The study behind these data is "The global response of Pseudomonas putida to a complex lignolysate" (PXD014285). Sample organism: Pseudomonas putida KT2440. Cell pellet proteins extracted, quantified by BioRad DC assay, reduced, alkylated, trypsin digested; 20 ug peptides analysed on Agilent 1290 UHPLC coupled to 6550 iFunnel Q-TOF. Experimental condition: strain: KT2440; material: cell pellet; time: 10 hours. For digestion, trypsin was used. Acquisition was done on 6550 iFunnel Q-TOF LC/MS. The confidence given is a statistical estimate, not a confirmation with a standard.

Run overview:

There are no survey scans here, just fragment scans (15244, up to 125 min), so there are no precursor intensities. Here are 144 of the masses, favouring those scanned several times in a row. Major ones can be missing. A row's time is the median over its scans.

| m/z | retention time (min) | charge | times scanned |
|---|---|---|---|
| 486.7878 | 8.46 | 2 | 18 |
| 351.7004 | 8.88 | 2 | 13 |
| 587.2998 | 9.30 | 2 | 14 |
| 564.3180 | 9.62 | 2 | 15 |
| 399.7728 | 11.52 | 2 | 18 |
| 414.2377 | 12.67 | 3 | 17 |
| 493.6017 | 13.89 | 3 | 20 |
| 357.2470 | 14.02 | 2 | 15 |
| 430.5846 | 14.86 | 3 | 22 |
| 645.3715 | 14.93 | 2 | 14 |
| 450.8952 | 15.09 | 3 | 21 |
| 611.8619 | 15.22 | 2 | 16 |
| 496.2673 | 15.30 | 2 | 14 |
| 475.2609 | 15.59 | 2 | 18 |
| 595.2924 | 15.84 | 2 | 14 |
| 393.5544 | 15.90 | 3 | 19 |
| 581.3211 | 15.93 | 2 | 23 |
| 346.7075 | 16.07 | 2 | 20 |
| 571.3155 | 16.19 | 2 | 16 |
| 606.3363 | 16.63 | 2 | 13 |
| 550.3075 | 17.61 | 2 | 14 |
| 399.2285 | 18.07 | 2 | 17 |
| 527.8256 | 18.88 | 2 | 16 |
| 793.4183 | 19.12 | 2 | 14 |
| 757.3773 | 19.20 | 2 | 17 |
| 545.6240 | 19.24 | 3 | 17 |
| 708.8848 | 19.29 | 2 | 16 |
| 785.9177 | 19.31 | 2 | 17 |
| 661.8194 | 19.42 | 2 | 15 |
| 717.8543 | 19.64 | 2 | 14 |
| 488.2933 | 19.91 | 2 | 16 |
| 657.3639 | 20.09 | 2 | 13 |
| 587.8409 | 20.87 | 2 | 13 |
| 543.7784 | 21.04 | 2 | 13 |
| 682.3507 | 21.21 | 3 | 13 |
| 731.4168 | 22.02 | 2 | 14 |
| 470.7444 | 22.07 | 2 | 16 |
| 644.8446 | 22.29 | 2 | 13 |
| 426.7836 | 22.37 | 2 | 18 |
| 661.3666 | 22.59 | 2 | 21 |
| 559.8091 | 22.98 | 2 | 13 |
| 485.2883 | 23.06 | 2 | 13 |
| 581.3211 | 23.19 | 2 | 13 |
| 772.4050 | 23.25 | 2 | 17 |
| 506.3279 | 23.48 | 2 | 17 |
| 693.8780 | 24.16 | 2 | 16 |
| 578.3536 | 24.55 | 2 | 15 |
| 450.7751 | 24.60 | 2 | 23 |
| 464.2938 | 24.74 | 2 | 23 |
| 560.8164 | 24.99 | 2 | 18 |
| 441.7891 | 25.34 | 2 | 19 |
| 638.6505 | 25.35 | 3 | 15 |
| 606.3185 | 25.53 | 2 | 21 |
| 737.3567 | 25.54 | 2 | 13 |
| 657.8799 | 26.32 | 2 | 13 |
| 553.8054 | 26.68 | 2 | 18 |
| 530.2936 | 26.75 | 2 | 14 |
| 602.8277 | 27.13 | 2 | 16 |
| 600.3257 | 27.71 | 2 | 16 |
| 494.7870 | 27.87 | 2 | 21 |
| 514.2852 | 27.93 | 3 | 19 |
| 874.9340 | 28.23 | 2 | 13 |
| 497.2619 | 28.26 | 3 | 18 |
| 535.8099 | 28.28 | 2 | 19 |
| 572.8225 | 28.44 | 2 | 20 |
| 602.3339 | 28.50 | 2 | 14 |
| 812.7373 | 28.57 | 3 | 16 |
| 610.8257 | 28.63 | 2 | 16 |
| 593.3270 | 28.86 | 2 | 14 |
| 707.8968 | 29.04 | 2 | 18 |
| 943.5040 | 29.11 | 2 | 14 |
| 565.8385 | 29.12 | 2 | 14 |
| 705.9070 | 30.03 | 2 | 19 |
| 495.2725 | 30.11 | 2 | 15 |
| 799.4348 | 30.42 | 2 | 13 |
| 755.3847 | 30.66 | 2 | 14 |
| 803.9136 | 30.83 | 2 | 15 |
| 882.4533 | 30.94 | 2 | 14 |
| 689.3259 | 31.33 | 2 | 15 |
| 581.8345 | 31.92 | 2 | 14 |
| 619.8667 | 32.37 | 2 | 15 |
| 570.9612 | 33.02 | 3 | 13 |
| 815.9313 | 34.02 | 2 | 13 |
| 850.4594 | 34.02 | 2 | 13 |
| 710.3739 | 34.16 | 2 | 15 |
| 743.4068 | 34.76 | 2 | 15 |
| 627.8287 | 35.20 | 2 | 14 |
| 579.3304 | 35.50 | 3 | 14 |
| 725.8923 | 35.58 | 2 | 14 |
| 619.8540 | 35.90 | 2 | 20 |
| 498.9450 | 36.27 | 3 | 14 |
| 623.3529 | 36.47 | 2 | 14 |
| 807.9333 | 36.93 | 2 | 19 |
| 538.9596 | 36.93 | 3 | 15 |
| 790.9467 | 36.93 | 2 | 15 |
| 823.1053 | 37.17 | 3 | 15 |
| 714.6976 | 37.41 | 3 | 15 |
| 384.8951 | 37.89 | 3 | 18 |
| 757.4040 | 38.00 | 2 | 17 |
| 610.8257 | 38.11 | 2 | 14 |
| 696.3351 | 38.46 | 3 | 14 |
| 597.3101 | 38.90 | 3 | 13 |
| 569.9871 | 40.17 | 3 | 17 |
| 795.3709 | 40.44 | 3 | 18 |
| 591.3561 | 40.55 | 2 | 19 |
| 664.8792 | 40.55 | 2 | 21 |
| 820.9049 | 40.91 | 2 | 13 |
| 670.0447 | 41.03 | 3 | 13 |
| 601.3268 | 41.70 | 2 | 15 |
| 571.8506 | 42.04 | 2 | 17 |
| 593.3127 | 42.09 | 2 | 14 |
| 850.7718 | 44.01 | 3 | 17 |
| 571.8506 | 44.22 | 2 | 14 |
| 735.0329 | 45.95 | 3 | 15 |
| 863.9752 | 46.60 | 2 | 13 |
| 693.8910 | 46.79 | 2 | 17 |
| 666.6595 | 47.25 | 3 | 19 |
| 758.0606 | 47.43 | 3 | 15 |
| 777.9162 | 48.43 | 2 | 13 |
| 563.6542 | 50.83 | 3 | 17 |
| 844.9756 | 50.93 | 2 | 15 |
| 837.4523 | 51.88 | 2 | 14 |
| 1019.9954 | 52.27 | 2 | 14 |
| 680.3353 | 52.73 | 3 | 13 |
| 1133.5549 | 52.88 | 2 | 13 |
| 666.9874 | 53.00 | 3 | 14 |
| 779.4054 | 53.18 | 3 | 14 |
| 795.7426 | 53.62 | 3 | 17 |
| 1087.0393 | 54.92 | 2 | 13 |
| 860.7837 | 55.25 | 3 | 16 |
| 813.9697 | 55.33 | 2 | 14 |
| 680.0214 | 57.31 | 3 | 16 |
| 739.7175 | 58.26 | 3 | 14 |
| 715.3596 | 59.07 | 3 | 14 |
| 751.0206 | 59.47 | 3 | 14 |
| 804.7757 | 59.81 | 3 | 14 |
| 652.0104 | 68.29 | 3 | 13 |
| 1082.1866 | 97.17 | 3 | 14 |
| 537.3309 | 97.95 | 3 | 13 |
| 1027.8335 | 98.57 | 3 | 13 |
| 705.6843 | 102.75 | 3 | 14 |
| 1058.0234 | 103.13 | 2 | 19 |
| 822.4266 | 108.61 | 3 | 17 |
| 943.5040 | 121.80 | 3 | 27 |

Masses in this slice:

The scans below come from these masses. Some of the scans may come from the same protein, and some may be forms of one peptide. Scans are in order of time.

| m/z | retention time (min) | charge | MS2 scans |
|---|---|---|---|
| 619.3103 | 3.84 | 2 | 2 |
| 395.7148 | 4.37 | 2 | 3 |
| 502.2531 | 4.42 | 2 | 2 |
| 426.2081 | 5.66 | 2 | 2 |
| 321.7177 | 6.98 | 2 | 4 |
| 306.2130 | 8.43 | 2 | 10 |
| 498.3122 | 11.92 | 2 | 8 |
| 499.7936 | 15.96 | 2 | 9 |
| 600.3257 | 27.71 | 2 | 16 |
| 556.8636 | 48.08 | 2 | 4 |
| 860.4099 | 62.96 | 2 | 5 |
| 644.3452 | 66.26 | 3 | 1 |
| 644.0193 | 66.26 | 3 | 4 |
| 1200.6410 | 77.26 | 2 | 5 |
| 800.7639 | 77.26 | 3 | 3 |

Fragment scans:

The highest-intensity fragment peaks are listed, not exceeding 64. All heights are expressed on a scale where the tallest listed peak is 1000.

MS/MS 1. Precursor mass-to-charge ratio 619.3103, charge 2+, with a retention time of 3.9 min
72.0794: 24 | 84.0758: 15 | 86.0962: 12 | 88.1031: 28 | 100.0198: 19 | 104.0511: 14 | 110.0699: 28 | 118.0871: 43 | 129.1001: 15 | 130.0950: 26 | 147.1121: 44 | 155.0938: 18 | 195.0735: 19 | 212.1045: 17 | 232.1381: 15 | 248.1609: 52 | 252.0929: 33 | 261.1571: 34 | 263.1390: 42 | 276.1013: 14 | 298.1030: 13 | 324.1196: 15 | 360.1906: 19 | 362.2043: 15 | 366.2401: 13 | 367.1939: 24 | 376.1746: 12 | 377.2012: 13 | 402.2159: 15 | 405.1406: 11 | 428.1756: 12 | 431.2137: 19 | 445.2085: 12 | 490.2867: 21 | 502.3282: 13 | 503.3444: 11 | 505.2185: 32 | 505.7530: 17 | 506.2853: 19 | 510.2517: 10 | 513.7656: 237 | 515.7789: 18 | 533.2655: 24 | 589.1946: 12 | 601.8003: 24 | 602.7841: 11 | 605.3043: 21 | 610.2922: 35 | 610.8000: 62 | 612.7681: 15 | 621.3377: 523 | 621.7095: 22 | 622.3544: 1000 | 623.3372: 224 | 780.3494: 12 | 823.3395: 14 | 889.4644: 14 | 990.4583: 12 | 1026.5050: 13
Leading candidate: NPHNGEVIETK - 0.99
Protein: Transcriptional regulator MvaT, P16 subunit (PP_1366, Q88N50)
Annotation:
147.1121,y1+
248.1609,y2+
377.2012,y3+
490.2867,y4+
889.4644,y8+
1026.5050,y9+
513.7656,y9++
212.1045,b2+
431.2137,b8++
990.4583,b9+
195.0735,b2-NH3+
610.8000,prec-NH3++
72.0794,V immonium
86.0962,L/I immonium
110.0699,H immonium

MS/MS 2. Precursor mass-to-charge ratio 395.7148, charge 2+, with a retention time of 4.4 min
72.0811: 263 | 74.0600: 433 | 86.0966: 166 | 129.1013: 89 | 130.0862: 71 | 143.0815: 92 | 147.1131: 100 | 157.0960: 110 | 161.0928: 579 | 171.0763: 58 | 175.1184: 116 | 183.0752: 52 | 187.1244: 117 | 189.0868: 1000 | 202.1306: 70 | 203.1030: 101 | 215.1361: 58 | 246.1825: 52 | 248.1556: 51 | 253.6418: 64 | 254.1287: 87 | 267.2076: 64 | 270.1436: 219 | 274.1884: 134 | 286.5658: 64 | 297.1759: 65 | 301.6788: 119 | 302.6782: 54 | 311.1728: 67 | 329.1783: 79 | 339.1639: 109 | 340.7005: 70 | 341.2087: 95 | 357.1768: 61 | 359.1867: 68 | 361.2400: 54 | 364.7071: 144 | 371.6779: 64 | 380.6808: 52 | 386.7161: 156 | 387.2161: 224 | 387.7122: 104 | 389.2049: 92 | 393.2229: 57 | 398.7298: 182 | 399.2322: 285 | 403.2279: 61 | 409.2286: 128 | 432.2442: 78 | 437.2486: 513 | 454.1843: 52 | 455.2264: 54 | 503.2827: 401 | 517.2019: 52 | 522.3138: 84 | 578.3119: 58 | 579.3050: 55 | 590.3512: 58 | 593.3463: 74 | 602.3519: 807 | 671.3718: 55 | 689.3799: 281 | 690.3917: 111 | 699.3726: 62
Leading candidate: TSVADAVK - 0.99
Protein: SCP2 domain-containing protein (PP_3924, Q88G02)
Annotation:
147.1131,y1+
246.1825,y2+
432.2442,y4+
503.2827,y5+
602.3519,y6+
301.6788,y6++
689.3799,y7+
189.0868,b2+
359.1867,b4+
129.1013,y1-H2O+
130.0862,y1-NH3+
671.3718,y7-H2O+
171.0763,b2-H2O+
270.1436,b3-H2O+
74.0600,a1+
161.0928,a2+
386.7161,prec-H2O++
357.1768,internal-VADA
72.0811,V immonium

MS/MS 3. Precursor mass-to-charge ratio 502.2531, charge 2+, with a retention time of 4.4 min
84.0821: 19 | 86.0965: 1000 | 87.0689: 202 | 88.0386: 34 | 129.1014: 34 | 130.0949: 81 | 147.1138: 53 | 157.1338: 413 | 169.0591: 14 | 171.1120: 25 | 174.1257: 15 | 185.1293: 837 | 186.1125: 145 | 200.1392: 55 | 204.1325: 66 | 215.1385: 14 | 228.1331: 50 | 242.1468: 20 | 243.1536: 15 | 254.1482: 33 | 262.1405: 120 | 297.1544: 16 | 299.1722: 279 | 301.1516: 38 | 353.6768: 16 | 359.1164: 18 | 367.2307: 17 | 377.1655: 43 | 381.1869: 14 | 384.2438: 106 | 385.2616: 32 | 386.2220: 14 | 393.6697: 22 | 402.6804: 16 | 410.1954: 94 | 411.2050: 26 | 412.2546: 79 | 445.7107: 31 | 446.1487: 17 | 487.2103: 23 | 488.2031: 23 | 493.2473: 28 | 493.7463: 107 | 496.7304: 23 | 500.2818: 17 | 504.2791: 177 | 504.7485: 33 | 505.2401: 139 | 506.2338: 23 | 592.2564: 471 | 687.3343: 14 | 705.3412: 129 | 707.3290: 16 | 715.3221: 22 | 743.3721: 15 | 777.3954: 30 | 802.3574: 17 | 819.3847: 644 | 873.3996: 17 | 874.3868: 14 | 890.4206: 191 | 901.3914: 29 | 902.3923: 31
Leading candidate: LANLSQDDK - 0.99
Protein: Transcriptional regulator MvaT, P16 subunit (PP_1366, Q88N50)
Annotation:
147.1138,y1+
262.1405,y2+
377.1655,y3+
592.2564,y5+
705.3412,y6+
819.3847,y7+
410.1954,y7++
890.4206,y8+
445.7107,y8++
185.1293,b2+
299.1722,b3+
412.2546,b4+
129.1014,y1-H2O+
487.2103,y4-H2O+
488.2031,y4-NH3+
687.3343,y6-H2O+
802.3574,y7-NH3+
873.3996,y8-NH3+
157.1338,a2+
493.2473,prec-H2O++
493.7463,prec-NH3++
200.1392,internal-NL-CO
228.1331,internal-NL
359.1164,internal-QDD
446.1487,internal-SQDD
84.0821,K-NH3 immonium
86.0965,L/I immonium
88.0386,D immonium

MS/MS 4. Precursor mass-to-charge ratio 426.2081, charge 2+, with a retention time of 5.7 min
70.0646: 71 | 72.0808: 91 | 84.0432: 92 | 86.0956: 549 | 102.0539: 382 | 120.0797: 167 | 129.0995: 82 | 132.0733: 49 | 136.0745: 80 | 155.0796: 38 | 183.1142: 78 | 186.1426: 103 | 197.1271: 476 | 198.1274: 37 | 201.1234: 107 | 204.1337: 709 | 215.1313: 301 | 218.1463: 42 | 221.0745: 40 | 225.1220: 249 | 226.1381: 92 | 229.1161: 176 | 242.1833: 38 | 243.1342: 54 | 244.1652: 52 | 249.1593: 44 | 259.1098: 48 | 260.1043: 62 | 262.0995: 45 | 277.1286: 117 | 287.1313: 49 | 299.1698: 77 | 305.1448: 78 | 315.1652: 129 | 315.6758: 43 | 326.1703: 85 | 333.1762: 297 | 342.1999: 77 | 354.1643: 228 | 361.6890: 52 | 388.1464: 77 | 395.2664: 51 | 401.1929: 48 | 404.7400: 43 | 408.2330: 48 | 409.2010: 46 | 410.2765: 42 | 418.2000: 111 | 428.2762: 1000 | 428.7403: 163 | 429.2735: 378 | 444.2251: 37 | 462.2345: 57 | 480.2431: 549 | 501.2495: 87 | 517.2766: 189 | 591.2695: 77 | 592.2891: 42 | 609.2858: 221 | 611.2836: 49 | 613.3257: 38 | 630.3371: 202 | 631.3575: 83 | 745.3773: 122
Leading candidate: ELEFEGK - 0.85
Protein: Transcriptional regulator MvaT, P16 subunit (PP_1366, Q88N50)
Annotation:
204.1337,y2+
333.1762,y3+
480.2431,y4+
609.2858,y5+
305.1448,y5++
361.6890,y6++
243.1342,b2+
315.1652,y3-H2O+
462.2345,y4-H2O+
591.2695,y5-H2O+
225.1220,b2-H2O+
354.1643,b3-H2O+
102.0539,a1+
84.0432,E-H2O immonium
86.0956,L/I immonium
120.0797,F immonium

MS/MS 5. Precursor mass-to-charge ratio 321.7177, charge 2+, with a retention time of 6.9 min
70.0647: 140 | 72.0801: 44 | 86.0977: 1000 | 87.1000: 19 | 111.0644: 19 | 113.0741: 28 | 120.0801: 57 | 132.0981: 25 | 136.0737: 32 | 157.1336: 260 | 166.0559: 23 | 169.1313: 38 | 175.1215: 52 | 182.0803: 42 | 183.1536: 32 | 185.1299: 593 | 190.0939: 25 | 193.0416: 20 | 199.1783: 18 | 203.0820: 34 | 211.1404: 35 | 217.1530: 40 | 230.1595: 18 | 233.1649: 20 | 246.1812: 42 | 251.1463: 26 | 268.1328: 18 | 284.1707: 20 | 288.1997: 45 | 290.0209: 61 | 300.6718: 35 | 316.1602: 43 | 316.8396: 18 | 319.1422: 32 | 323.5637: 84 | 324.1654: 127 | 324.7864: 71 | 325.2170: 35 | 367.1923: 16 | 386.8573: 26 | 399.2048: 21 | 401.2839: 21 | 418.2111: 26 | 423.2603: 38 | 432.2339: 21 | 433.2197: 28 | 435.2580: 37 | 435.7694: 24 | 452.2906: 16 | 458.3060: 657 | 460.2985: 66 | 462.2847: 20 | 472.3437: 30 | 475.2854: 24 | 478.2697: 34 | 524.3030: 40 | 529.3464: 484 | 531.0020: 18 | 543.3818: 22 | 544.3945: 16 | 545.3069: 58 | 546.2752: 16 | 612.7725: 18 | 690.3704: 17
Leading candidate: no confident match

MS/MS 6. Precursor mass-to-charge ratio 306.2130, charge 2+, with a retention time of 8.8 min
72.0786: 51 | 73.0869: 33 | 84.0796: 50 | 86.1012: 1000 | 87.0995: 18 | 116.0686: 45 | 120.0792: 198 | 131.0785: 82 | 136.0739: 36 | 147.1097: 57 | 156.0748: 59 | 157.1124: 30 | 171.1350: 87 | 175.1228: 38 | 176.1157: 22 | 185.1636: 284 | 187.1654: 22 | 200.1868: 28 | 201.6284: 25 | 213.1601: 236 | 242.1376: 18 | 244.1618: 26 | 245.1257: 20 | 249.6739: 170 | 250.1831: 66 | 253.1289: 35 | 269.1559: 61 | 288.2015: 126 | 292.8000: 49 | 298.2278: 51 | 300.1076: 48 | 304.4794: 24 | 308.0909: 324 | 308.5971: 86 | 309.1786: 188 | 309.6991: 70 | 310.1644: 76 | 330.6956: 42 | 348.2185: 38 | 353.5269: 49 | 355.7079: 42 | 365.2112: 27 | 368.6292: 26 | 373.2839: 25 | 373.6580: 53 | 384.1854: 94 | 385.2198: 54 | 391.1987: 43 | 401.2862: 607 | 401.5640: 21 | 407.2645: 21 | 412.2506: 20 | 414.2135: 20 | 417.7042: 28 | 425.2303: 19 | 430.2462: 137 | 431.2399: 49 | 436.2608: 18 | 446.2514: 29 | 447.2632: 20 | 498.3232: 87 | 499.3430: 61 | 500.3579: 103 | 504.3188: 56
Leading candidate: unassigned

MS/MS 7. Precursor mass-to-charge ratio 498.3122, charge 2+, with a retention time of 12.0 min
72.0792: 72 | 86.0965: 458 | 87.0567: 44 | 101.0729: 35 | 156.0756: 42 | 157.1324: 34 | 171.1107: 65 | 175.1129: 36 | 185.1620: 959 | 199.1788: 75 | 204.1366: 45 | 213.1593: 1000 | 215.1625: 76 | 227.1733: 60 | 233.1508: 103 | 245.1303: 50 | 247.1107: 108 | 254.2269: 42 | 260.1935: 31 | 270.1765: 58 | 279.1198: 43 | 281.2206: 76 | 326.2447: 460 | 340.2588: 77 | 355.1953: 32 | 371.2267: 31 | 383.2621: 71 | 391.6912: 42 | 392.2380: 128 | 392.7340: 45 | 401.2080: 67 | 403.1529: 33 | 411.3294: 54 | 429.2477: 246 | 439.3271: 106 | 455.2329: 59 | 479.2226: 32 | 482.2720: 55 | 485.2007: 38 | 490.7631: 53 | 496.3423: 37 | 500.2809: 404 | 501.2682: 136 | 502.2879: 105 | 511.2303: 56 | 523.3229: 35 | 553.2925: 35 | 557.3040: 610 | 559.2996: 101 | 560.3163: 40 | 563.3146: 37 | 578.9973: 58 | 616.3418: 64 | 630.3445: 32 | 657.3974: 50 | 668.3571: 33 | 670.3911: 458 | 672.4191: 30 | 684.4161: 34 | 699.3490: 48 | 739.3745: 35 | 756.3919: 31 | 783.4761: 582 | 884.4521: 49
Leading candidate: VILLGAPGAGK - 0.99
Protein: Adenylate kinase (adk, P0A136)
Annotation:
204.1366,y2+
429.2477,y5+
500.2809,y6+
557.3040,y7+
670.3911,y8+
783.4761,y9+
392.2380,y9++
213.1593,b2+
326.2447,b3+
439.3271,b4+
496.3423,b5+
185.1620,a2+
411.3294,a4+
171.1107,internal-LG
199.1788,internal-IL-CO
227.1733,internal-IL
340.2588,internal-ILL
72.0792,V immonium
86.0965,L/I immonium

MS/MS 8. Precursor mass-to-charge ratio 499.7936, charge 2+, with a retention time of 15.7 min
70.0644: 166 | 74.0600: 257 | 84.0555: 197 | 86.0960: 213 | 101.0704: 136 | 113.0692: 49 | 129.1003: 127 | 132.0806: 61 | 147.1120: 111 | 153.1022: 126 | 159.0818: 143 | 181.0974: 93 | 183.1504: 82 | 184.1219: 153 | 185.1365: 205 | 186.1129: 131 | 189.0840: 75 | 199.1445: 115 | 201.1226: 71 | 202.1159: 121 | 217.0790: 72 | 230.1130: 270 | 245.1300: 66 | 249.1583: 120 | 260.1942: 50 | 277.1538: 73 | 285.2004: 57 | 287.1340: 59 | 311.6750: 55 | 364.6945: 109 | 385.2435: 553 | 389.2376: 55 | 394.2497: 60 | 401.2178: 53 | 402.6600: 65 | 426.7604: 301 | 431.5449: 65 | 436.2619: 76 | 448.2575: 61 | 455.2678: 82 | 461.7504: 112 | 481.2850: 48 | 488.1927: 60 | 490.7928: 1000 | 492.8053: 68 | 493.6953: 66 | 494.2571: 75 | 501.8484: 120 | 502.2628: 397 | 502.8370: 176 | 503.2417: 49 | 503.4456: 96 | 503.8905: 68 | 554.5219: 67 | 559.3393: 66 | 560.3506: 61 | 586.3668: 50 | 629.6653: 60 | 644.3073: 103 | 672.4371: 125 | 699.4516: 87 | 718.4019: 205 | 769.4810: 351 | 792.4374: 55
Leading candidate: AGTPLGLELK - 0.99
Protein: Adenylate kinase (adk, P0A136)
Annotation:
147.1120,y1+
260.1942,y2+
389.2376,y3+
559.3393,y5+
769.4810,y7+
385.2435,y7++
230.1130,b3+
129.1003,y1-H2O+
426.7604,y8-H2O++
455.2678,y9-H2O++
101.0704,a2+
202.1159,a3+
490.7928,prec-H2O++
70.0644,P immonium
74.0600,T immonium
86.0960,L/I immonium

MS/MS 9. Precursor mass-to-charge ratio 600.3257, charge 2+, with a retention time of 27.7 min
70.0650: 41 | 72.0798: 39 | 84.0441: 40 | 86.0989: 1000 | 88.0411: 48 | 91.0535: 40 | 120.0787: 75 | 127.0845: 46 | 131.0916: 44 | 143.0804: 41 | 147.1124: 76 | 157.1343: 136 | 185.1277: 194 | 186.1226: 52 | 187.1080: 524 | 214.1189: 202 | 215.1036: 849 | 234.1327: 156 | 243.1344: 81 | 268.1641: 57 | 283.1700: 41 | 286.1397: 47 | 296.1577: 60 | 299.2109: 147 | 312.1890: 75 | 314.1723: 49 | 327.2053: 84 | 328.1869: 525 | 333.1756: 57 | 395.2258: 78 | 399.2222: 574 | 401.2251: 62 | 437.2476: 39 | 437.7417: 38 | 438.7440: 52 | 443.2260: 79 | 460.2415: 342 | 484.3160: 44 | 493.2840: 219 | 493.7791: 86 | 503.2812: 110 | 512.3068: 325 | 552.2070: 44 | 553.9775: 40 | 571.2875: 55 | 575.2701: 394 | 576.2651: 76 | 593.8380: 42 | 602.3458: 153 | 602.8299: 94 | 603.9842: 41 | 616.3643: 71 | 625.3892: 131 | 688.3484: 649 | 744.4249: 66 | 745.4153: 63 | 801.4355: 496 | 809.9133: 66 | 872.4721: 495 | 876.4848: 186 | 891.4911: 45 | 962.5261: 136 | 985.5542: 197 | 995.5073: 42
Leading candidate: DVIALLDPESK - 0.99
Protein: Transcriptional regulator MvaT, P16 subunit (PP_1366, Q88N50)
Annotation:
147.1124,y1+
460.2415,y4+
575.2701,y5+
688.3484,y6+
801.4355,y7+
401.2251,y7++
872.4721,y8+
985.5542,y9+
493.2840,y9++
215.1036,b2+
328.1869,b3+
399.2222,b4+
512.3068,b5+
625.3892,b6+
187.1080,a2+
484.3160,a5+
157.1343,internal-IA-CO
185.1277,internal-IA
70.0650,P immonium
72.0798,V immonium
84.0441,E-H2O immonium
86.0989,L/I immonium

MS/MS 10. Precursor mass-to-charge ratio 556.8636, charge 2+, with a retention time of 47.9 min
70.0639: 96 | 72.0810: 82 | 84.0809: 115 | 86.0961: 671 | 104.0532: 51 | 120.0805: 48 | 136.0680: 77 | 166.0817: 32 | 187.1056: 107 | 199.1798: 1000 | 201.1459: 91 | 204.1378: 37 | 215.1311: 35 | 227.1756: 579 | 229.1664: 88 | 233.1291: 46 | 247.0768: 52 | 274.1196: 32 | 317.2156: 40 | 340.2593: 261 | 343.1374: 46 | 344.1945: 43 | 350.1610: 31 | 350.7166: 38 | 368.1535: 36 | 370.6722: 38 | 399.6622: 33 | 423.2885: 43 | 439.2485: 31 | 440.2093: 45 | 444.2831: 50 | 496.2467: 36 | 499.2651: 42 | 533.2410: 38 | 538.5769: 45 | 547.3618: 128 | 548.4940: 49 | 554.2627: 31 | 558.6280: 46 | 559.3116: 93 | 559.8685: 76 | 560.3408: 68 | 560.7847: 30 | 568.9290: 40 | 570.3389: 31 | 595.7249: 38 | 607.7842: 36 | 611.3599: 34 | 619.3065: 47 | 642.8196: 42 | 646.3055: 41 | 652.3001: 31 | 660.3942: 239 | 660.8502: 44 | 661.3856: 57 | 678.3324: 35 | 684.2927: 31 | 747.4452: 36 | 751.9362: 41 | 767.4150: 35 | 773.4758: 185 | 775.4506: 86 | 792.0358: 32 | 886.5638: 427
Leading candidate: LILLLETLGK - 0.50 or LLLLIETLGK - 0.50
The sequence fits with Ile and with Leu.
Protein: Histidine--tRNA ligase (hisS, Q88PJ6)
Annotation (best match):
204.1378,y2+
317.2156,y3+
660.3942,y6+
773.4758,y7+
886.5638,y8+
227.1756,b2+
340.2593,b3+
187.1056,y2-NH3+
199.1798,a2+
84.0809,K-NH3 immonium
86.0961,L/I immonium

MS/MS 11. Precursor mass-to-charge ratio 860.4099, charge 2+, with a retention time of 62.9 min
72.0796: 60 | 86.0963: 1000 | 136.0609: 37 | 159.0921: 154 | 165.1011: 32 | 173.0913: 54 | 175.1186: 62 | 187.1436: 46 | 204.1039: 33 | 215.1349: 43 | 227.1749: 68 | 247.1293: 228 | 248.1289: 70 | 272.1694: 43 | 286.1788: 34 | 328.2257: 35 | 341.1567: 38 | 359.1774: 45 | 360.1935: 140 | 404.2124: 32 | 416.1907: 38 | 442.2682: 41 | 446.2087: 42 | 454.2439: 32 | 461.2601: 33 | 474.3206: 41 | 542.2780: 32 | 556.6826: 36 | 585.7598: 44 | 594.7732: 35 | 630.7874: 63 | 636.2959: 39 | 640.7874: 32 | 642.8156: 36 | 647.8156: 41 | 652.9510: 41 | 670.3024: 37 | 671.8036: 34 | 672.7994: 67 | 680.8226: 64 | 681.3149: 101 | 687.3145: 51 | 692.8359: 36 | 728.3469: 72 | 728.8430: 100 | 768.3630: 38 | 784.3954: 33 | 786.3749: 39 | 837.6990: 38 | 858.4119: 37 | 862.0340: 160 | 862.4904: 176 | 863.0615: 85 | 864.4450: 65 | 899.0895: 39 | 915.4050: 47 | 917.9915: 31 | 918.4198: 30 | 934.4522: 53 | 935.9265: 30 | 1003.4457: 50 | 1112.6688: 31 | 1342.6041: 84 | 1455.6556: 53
Leading candidate: ATWGGDVVESWATLLD - 0.99
Protein: Transcriptional regulator MvaT, P16 subunit (PP_1366, Q88N50)
Annotation:
247.1293,y2+
461.2601,y4+
934.4522,y8+
173.0913,b2+
359.1774,b3+
416.1907,b4+
687.3145,b7+
786.3749,b8+
915.4050,b9+
341.1567,b3-H2O+
768.3630,b8-H2O+
1342.6041,b13-H2O+
227.1749,internal-LL
328.2257,internal-TLL
72.0796,V immonium
86.0963,L/I immonium
159.0921,W immonium

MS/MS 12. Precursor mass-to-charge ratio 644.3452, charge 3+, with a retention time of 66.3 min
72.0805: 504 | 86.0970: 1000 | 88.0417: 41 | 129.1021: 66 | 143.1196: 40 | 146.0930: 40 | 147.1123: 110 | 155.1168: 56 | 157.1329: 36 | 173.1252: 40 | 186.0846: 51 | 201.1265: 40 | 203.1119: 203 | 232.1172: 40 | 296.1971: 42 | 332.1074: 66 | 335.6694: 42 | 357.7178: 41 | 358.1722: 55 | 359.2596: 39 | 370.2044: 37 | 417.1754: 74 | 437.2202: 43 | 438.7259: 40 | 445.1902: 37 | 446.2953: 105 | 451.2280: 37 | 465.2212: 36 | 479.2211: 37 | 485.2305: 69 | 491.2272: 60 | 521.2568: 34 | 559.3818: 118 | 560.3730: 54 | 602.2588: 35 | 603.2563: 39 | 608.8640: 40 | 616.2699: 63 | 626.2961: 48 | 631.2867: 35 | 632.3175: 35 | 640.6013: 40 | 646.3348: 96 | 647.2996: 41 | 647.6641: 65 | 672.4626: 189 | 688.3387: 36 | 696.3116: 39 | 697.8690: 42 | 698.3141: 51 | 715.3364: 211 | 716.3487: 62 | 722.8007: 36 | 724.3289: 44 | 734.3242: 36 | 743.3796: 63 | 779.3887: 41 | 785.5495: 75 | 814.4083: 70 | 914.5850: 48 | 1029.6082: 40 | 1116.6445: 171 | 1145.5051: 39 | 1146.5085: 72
Leading candidate: VMDAGQLVSDELIISLVK at M+1 - 0.90
Protein: Adenylate kinase (adk, P0A136)
Annotation:
147.1123,y1+
359.2596,y3+
446.2953,y4+
559.3818,y5+
672.4626,y6+
785.5495,y7+
914.5850,y8+
1029.6082,y9+
1116.6445,y10+
417.1754,b4+
602.2588,b6+
715.3364,b7+
814.4083,b8+
1145.5051,b11+
129.1021,y1-H2O+
698.3141,b7-NH3+
186.0846,internal-GQ
332.1074,internal-SDE
370.2044,internal-AGQL
445.1902,internal-SDEL
72.0805,V immonium
86.0970,L/I immonium
603.2563,b6+ 13C
1146.5085,b11+ 13C

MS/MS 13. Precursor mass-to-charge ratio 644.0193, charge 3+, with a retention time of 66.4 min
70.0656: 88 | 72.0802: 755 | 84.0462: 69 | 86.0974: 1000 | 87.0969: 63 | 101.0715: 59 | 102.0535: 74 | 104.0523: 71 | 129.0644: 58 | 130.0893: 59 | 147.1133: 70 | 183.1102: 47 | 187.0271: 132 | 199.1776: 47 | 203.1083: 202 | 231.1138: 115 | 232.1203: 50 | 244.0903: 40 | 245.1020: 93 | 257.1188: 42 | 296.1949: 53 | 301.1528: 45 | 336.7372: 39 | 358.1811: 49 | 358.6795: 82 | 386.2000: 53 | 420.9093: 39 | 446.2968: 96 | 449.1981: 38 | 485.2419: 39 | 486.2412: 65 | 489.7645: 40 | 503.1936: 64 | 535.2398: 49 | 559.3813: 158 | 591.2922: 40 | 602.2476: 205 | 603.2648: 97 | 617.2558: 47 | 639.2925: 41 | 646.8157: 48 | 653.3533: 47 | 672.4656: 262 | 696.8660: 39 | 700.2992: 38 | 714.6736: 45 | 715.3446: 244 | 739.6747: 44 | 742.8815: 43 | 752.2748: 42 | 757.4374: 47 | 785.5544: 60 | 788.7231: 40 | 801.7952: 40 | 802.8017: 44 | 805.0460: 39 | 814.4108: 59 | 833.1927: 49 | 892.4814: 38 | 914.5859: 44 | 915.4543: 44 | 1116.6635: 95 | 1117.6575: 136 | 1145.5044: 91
Leading candidate: VMDAGQLVSDELIISLVK - 0.99
Protein: Adenylate kinase (adk, P0A136)
Annotation:
147.1133,y1+
446.2968,y4+
559.3813,y5+
672.4656,y6+
336.7372,y6++
785.5544,y7+
914.5859,y8+
1116.6635,y10+
757.4374,y14++
231.1138,b2+
715.3446,b7+
814.4108,b8+
1145.5044,b11+
129.0644,internal-AG
72.0802,V immonium
86.0974,L/I immonium
101.0715,Q immonium
102.0535,E immonium
104.0523,M immonium

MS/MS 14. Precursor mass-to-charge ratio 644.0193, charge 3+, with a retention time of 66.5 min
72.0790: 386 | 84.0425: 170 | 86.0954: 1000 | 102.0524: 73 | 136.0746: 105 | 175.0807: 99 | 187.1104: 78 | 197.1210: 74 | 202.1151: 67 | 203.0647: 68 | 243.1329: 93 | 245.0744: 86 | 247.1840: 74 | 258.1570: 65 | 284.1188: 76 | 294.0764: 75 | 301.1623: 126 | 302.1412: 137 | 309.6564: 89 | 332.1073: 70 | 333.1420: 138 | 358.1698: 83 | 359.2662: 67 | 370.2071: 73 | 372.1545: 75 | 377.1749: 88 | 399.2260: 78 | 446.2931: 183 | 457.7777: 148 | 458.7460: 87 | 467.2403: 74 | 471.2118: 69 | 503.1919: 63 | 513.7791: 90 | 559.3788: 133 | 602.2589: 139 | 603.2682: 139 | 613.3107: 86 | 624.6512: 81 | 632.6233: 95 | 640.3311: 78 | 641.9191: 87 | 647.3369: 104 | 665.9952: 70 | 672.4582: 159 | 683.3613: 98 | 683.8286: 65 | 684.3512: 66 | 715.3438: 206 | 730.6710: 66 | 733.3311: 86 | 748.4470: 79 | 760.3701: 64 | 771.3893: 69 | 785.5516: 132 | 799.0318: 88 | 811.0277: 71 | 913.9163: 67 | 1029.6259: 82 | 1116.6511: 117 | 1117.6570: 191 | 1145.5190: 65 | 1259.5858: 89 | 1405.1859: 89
The same precursor as scan 13 and at about the same time. Recurring here: scan 13's b7+, b11+, y4+, y5+, y6+, y7+ and y10+.
Leading candidate: VMDAGQLVSDELIISLVK - 0.99
Protein: Adenylate kinase (adk, P0A136)
Annotation:
359.2662,y3+
446.2931,y4+
559.3788,y5+
672.4582,y6+
785.5516,y7+
1029.6259,y9+
1116.6511,y10+
602.2589,b6+
715.3438,b7+
1145.5190,b11+
748.4470,y14-H2O++
332.1073,internal-SDE
370.2071,internal-AGQL
72.0790,V immonium
86.0954,L/I immonium

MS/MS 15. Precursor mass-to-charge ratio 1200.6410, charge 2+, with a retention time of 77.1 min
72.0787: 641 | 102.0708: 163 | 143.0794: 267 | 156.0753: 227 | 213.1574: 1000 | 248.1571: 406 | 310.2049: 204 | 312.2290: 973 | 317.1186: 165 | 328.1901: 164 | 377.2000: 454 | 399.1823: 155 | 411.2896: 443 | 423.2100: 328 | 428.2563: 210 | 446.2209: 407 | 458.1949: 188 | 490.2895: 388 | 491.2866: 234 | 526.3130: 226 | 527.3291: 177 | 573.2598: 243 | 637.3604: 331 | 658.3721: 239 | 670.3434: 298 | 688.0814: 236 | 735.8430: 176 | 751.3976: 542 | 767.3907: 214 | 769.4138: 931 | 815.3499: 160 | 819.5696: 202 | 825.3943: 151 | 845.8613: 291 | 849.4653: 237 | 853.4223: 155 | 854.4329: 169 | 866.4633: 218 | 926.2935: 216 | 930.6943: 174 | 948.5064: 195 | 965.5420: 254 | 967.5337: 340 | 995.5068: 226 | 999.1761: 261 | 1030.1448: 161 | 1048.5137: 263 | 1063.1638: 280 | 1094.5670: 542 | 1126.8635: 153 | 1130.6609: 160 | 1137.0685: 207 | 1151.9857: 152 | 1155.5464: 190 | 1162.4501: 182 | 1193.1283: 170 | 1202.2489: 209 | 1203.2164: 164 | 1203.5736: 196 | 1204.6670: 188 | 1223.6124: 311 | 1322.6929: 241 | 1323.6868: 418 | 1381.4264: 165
Leading candidate: VLVVDDQPVIVEQLSEFLETK - 0.99
Protein: DNA-binding response regulator, LuxR family (PP_0574, Q88QC0)
Annotation:
248.1571,y2+
377.2000,y3+
490.2895,y4+
637.3604,y5+
853.4223,y7+
1094.5670,y9+
1223.6124,y10+
1322.6929,y11+
995.5068,y17++
213.1574,b2+
312.2290,b3+
411.2896,b4+
526.3130,b5+
769.4138,b7+
866.4633,b8+
965.5420,b9+
751.3976,b7-H2O+
948.5064,b9-NH3+
72.0787,V immonium
854.4329,y7+ 13C

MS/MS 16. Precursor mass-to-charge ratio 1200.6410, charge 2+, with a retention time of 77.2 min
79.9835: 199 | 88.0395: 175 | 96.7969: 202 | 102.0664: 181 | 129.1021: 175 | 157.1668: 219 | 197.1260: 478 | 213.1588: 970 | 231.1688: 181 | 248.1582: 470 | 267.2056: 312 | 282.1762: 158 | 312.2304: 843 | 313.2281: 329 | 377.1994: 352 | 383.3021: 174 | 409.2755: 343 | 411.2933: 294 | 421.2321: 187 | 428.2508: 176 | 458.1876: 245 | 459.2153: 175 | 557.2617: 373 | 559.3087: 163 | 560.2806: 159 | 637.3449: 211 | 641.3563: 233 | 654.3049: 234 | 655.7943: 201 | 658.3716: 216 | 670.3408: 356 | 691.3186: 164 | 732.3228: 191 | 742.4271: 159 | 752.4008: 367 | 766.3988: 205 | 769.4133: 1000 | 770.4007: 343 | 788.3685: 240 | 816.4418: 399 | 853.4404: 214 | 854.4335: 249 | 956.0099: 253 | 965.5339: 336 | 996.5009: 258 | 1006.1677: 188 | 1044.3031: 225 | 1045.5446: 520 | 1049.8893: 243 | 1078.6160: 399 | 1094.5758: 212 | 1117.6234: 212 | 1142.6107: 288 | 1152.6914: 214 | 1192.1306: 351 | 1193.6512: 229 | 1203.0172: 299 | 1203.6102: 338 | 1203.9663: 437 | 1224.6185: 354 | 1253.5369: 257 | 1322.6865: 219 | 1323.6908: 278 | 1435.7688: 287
The same precursor as scan 15 and at about the same time. Recurring here: that scan's b7+, b9+, y2+, y3+, y5+, y7+, y9+ and y11+.
Leading candidate: VLVVDDQPVIVEQLSEFLETK - 0.99
Protein: DNA-binding response regulator, LuxR family (PP_0574, Q88QC0)
Annotation:
248.1582,y2+
377.1994,y3+
637.3449,y5+
766.3988,y6+
853.4404,y7+
1094.5758,y9+
1322.6865,y11+
1435.7688,y12+
816.4418,y14++
213.1588,b2+
312.2304,b3+
411.2933,b4+
641.3563,b6+
769.4133,b7+
965.5339,b9+
1078.6160,b10+
129.1021,y1-H2O+
1142.6107,y20-NH3++
383.3021,a4+
1192.1306,prec-NH3++
458.1876,internal-VDDQ
88.0395,D immonium
1323.6908,y11+ 13C

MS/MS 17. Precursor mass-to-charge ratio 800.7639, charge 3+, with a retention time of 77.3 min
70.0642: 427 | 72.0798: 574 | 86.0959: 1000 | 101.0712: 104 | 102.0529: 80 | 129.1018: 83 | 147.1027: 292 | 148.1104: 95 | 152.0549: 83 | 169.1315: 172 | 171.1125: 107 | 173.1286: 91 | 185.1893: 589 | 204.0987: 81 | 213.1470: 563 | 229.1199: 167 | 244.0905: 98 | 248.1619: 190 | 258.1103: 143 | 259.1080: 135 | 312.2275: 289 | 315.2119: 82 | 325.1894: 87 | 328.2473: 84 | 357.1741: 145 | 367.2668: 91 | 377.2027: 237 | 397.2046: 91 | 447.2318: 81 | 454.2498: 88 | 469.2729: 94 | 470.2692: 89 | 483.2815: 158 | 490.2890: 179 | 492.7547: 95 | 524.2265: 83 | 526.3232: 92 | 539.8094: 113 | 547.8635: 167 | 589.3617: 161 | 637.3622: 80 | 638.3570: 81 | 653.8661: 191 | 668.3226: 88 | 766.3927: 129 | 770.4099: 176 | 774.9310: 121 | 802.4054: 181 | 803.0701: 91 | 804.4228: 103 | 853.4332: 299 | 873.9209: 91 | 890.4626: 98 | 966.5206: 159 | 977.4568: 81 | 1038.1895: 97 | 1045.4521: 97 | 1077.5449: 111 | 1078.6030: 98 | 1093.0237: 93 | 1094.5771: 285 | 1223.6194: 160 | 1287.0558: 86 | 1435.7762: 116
The same neutral mass as scan 15, at another charge and at about the same time. Shared peaks include scan 15's b5+, y2+, y3+, y4+, y5+, y7+, y9+ and y10+.
Leading candidate: VLVVDDQPVIVEQLSEFLETK - 0.99
Protein: DNA-binding response regulator, LuxR family (PP_0574, Q88QC0)
Annotation:
248.1619,y2+
377.2027,y3+
490.2890,y4+
637.3622,y5+
766.3927,y6+
853.4332,y7+
966.5206,y8+
1094.5771,y9+
1223.6194,y10+
1435.7762,y12+
312.2275,b3+
526.3232,b5+
1078.6030,b10+
129.1018,y1-H2O+
1077.5449,y9-NH3+
229.1199,internal-VE
258.1103,internal-EQ
325.1894,internal-QPV
70.0642,P immonium
72.0798,V immonium
86.0959,L/I immonium
101.0712,Q immonium

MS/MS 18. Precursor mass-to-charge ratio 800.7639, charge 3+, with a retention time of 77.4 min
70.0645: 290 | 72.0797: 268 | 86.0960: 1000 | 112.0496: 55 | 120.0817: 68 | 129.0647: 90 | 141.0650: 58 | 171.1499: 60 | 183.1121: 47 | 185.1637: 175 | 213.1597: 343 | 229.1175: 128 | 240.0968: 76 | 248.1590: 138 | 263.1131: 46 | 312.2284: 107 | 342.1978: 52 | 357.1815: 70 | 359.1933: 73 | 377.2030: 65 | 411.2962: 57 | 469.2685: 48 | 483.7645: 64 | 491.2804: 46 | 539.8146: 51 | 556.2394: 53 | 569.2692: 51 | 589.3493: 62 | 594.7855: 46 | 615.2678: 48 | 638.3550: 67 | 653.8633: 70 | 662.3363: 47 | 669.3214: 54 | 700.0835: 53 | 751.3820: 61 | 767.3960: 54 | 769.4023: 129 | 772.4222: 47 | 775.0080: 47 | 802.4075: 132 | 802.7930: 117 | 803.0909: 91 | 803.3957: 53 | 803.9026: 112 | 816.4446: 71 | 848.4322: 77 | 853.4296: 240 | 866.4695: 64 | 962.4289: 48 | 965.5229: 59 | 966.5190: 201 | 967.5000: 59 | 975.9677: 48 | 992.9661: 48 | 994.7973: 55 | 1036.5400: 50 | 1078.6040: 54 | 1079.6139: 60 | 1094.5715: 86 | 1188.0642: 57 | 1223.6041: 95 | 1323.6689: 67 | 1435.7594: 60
The same precursor as scan 17 and at about the same time. Recurring here: that scan's b10+, y2+, y3+, y7+, y8+, y9+, y10+ and y12+.
Leading candidate: VLVVDDQPVIVEQLSEFLETK - 0.99
Protein: DNA-binding response regulator, LuxR family (PP_0574, Q88QC0)
Annotation:
248.1590,y2+
377.2030,y3+
853.4296,y7+
966.5190,y8+
483.7645,y8++
1094.5715,y9+
1223.6041,y10+
1435.7594,y12+
816.4446,y14++
213.1597,b2+
312.2284,b3+
411.2962,b4+
769.4023,b7+
866.4695,b8+
965.5229,b9+
1078.6040,b10+
359.1933,y3-H2O+
1036.5400,y18-NH3++
185.1637,a2+
229.1175,internal-VE
70.0645,P immonium
72.0797,V immonium
86.0960,L/I immonium
120.0817,F immonium
1079.6139,b10+ 13C

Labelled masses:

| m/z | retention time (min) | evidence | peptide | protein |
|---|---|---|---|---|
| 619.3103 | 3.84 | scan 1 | NPHNGEVIETK | Transcriptional regulator MvaT, P16 subunit (Q88N50) |
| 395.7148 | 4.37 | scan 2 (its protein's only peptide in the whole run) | TSVADAVK | SCP2 domain-containing protein (Q88G02) (rests on one peptide) |
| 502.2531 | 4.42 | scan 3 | LANLSQDDK | Transcriptional regulator MvaT, P16 subunit (Q88N50) |
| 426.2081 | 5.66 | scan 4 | ELEFEGK | Transcriptional regulator MvaT, P16 subunit (Q88N50) |
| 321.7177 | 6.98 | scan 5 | no label | - |
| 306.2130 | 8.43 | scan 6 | no label | - |
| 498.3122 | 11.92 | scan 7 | VILLGAPGAGK | adk |
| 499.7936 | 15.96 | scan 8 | AGTPLGLELK | adk |
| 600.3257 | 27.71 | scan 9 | DVIALLDPESK | Transcriptional regulator MvaT, P16 subunit (Q88N50) |
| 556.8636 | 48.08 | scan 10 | LILLLETLGK (I or L uncertain) | hisS |
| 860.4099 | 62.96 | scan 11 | ATWGGDVVESWATLLD | Transcriptional regulator MvaT, P16 subunit (Q88N50) |
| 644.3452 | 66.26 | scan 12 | VMDAGQLVSDELIISLVK at M+1 | adk |
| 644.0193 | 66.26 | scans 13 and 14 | VMDAGQLVSDELIISLVK | adk |
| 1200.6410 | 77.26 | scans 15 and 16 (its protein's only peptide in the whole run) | VLVVDDQPVIVEQLSEFLETK | DNA-binding response regulator, LuxR family (Q88QC0) (rests on one peptide) |
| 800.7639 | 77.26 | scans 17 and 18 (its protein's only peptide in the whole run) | VLVVDDQPVIVEQLSEFLETK | DNA-binding response regulator, LuxR family (Q88QC0) (rests on one peptide) |

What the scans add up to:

- Scans 1, 3, 4, 9 and 11: 5 peptides of Transcriptional regulator MvaT, P16 subunit (PP_1366, Q88N50). These scans cover residues 21-29, 33-39, 53-63, 88-98 and 110-125 of its 125 residues.
- Scans 7, 8, 12, 13 and 14: 3 peptides of Adenylate kinase (adk, P0A136). These scans cover residues 3-13, 41-50 and 52-69 of its 216 residues.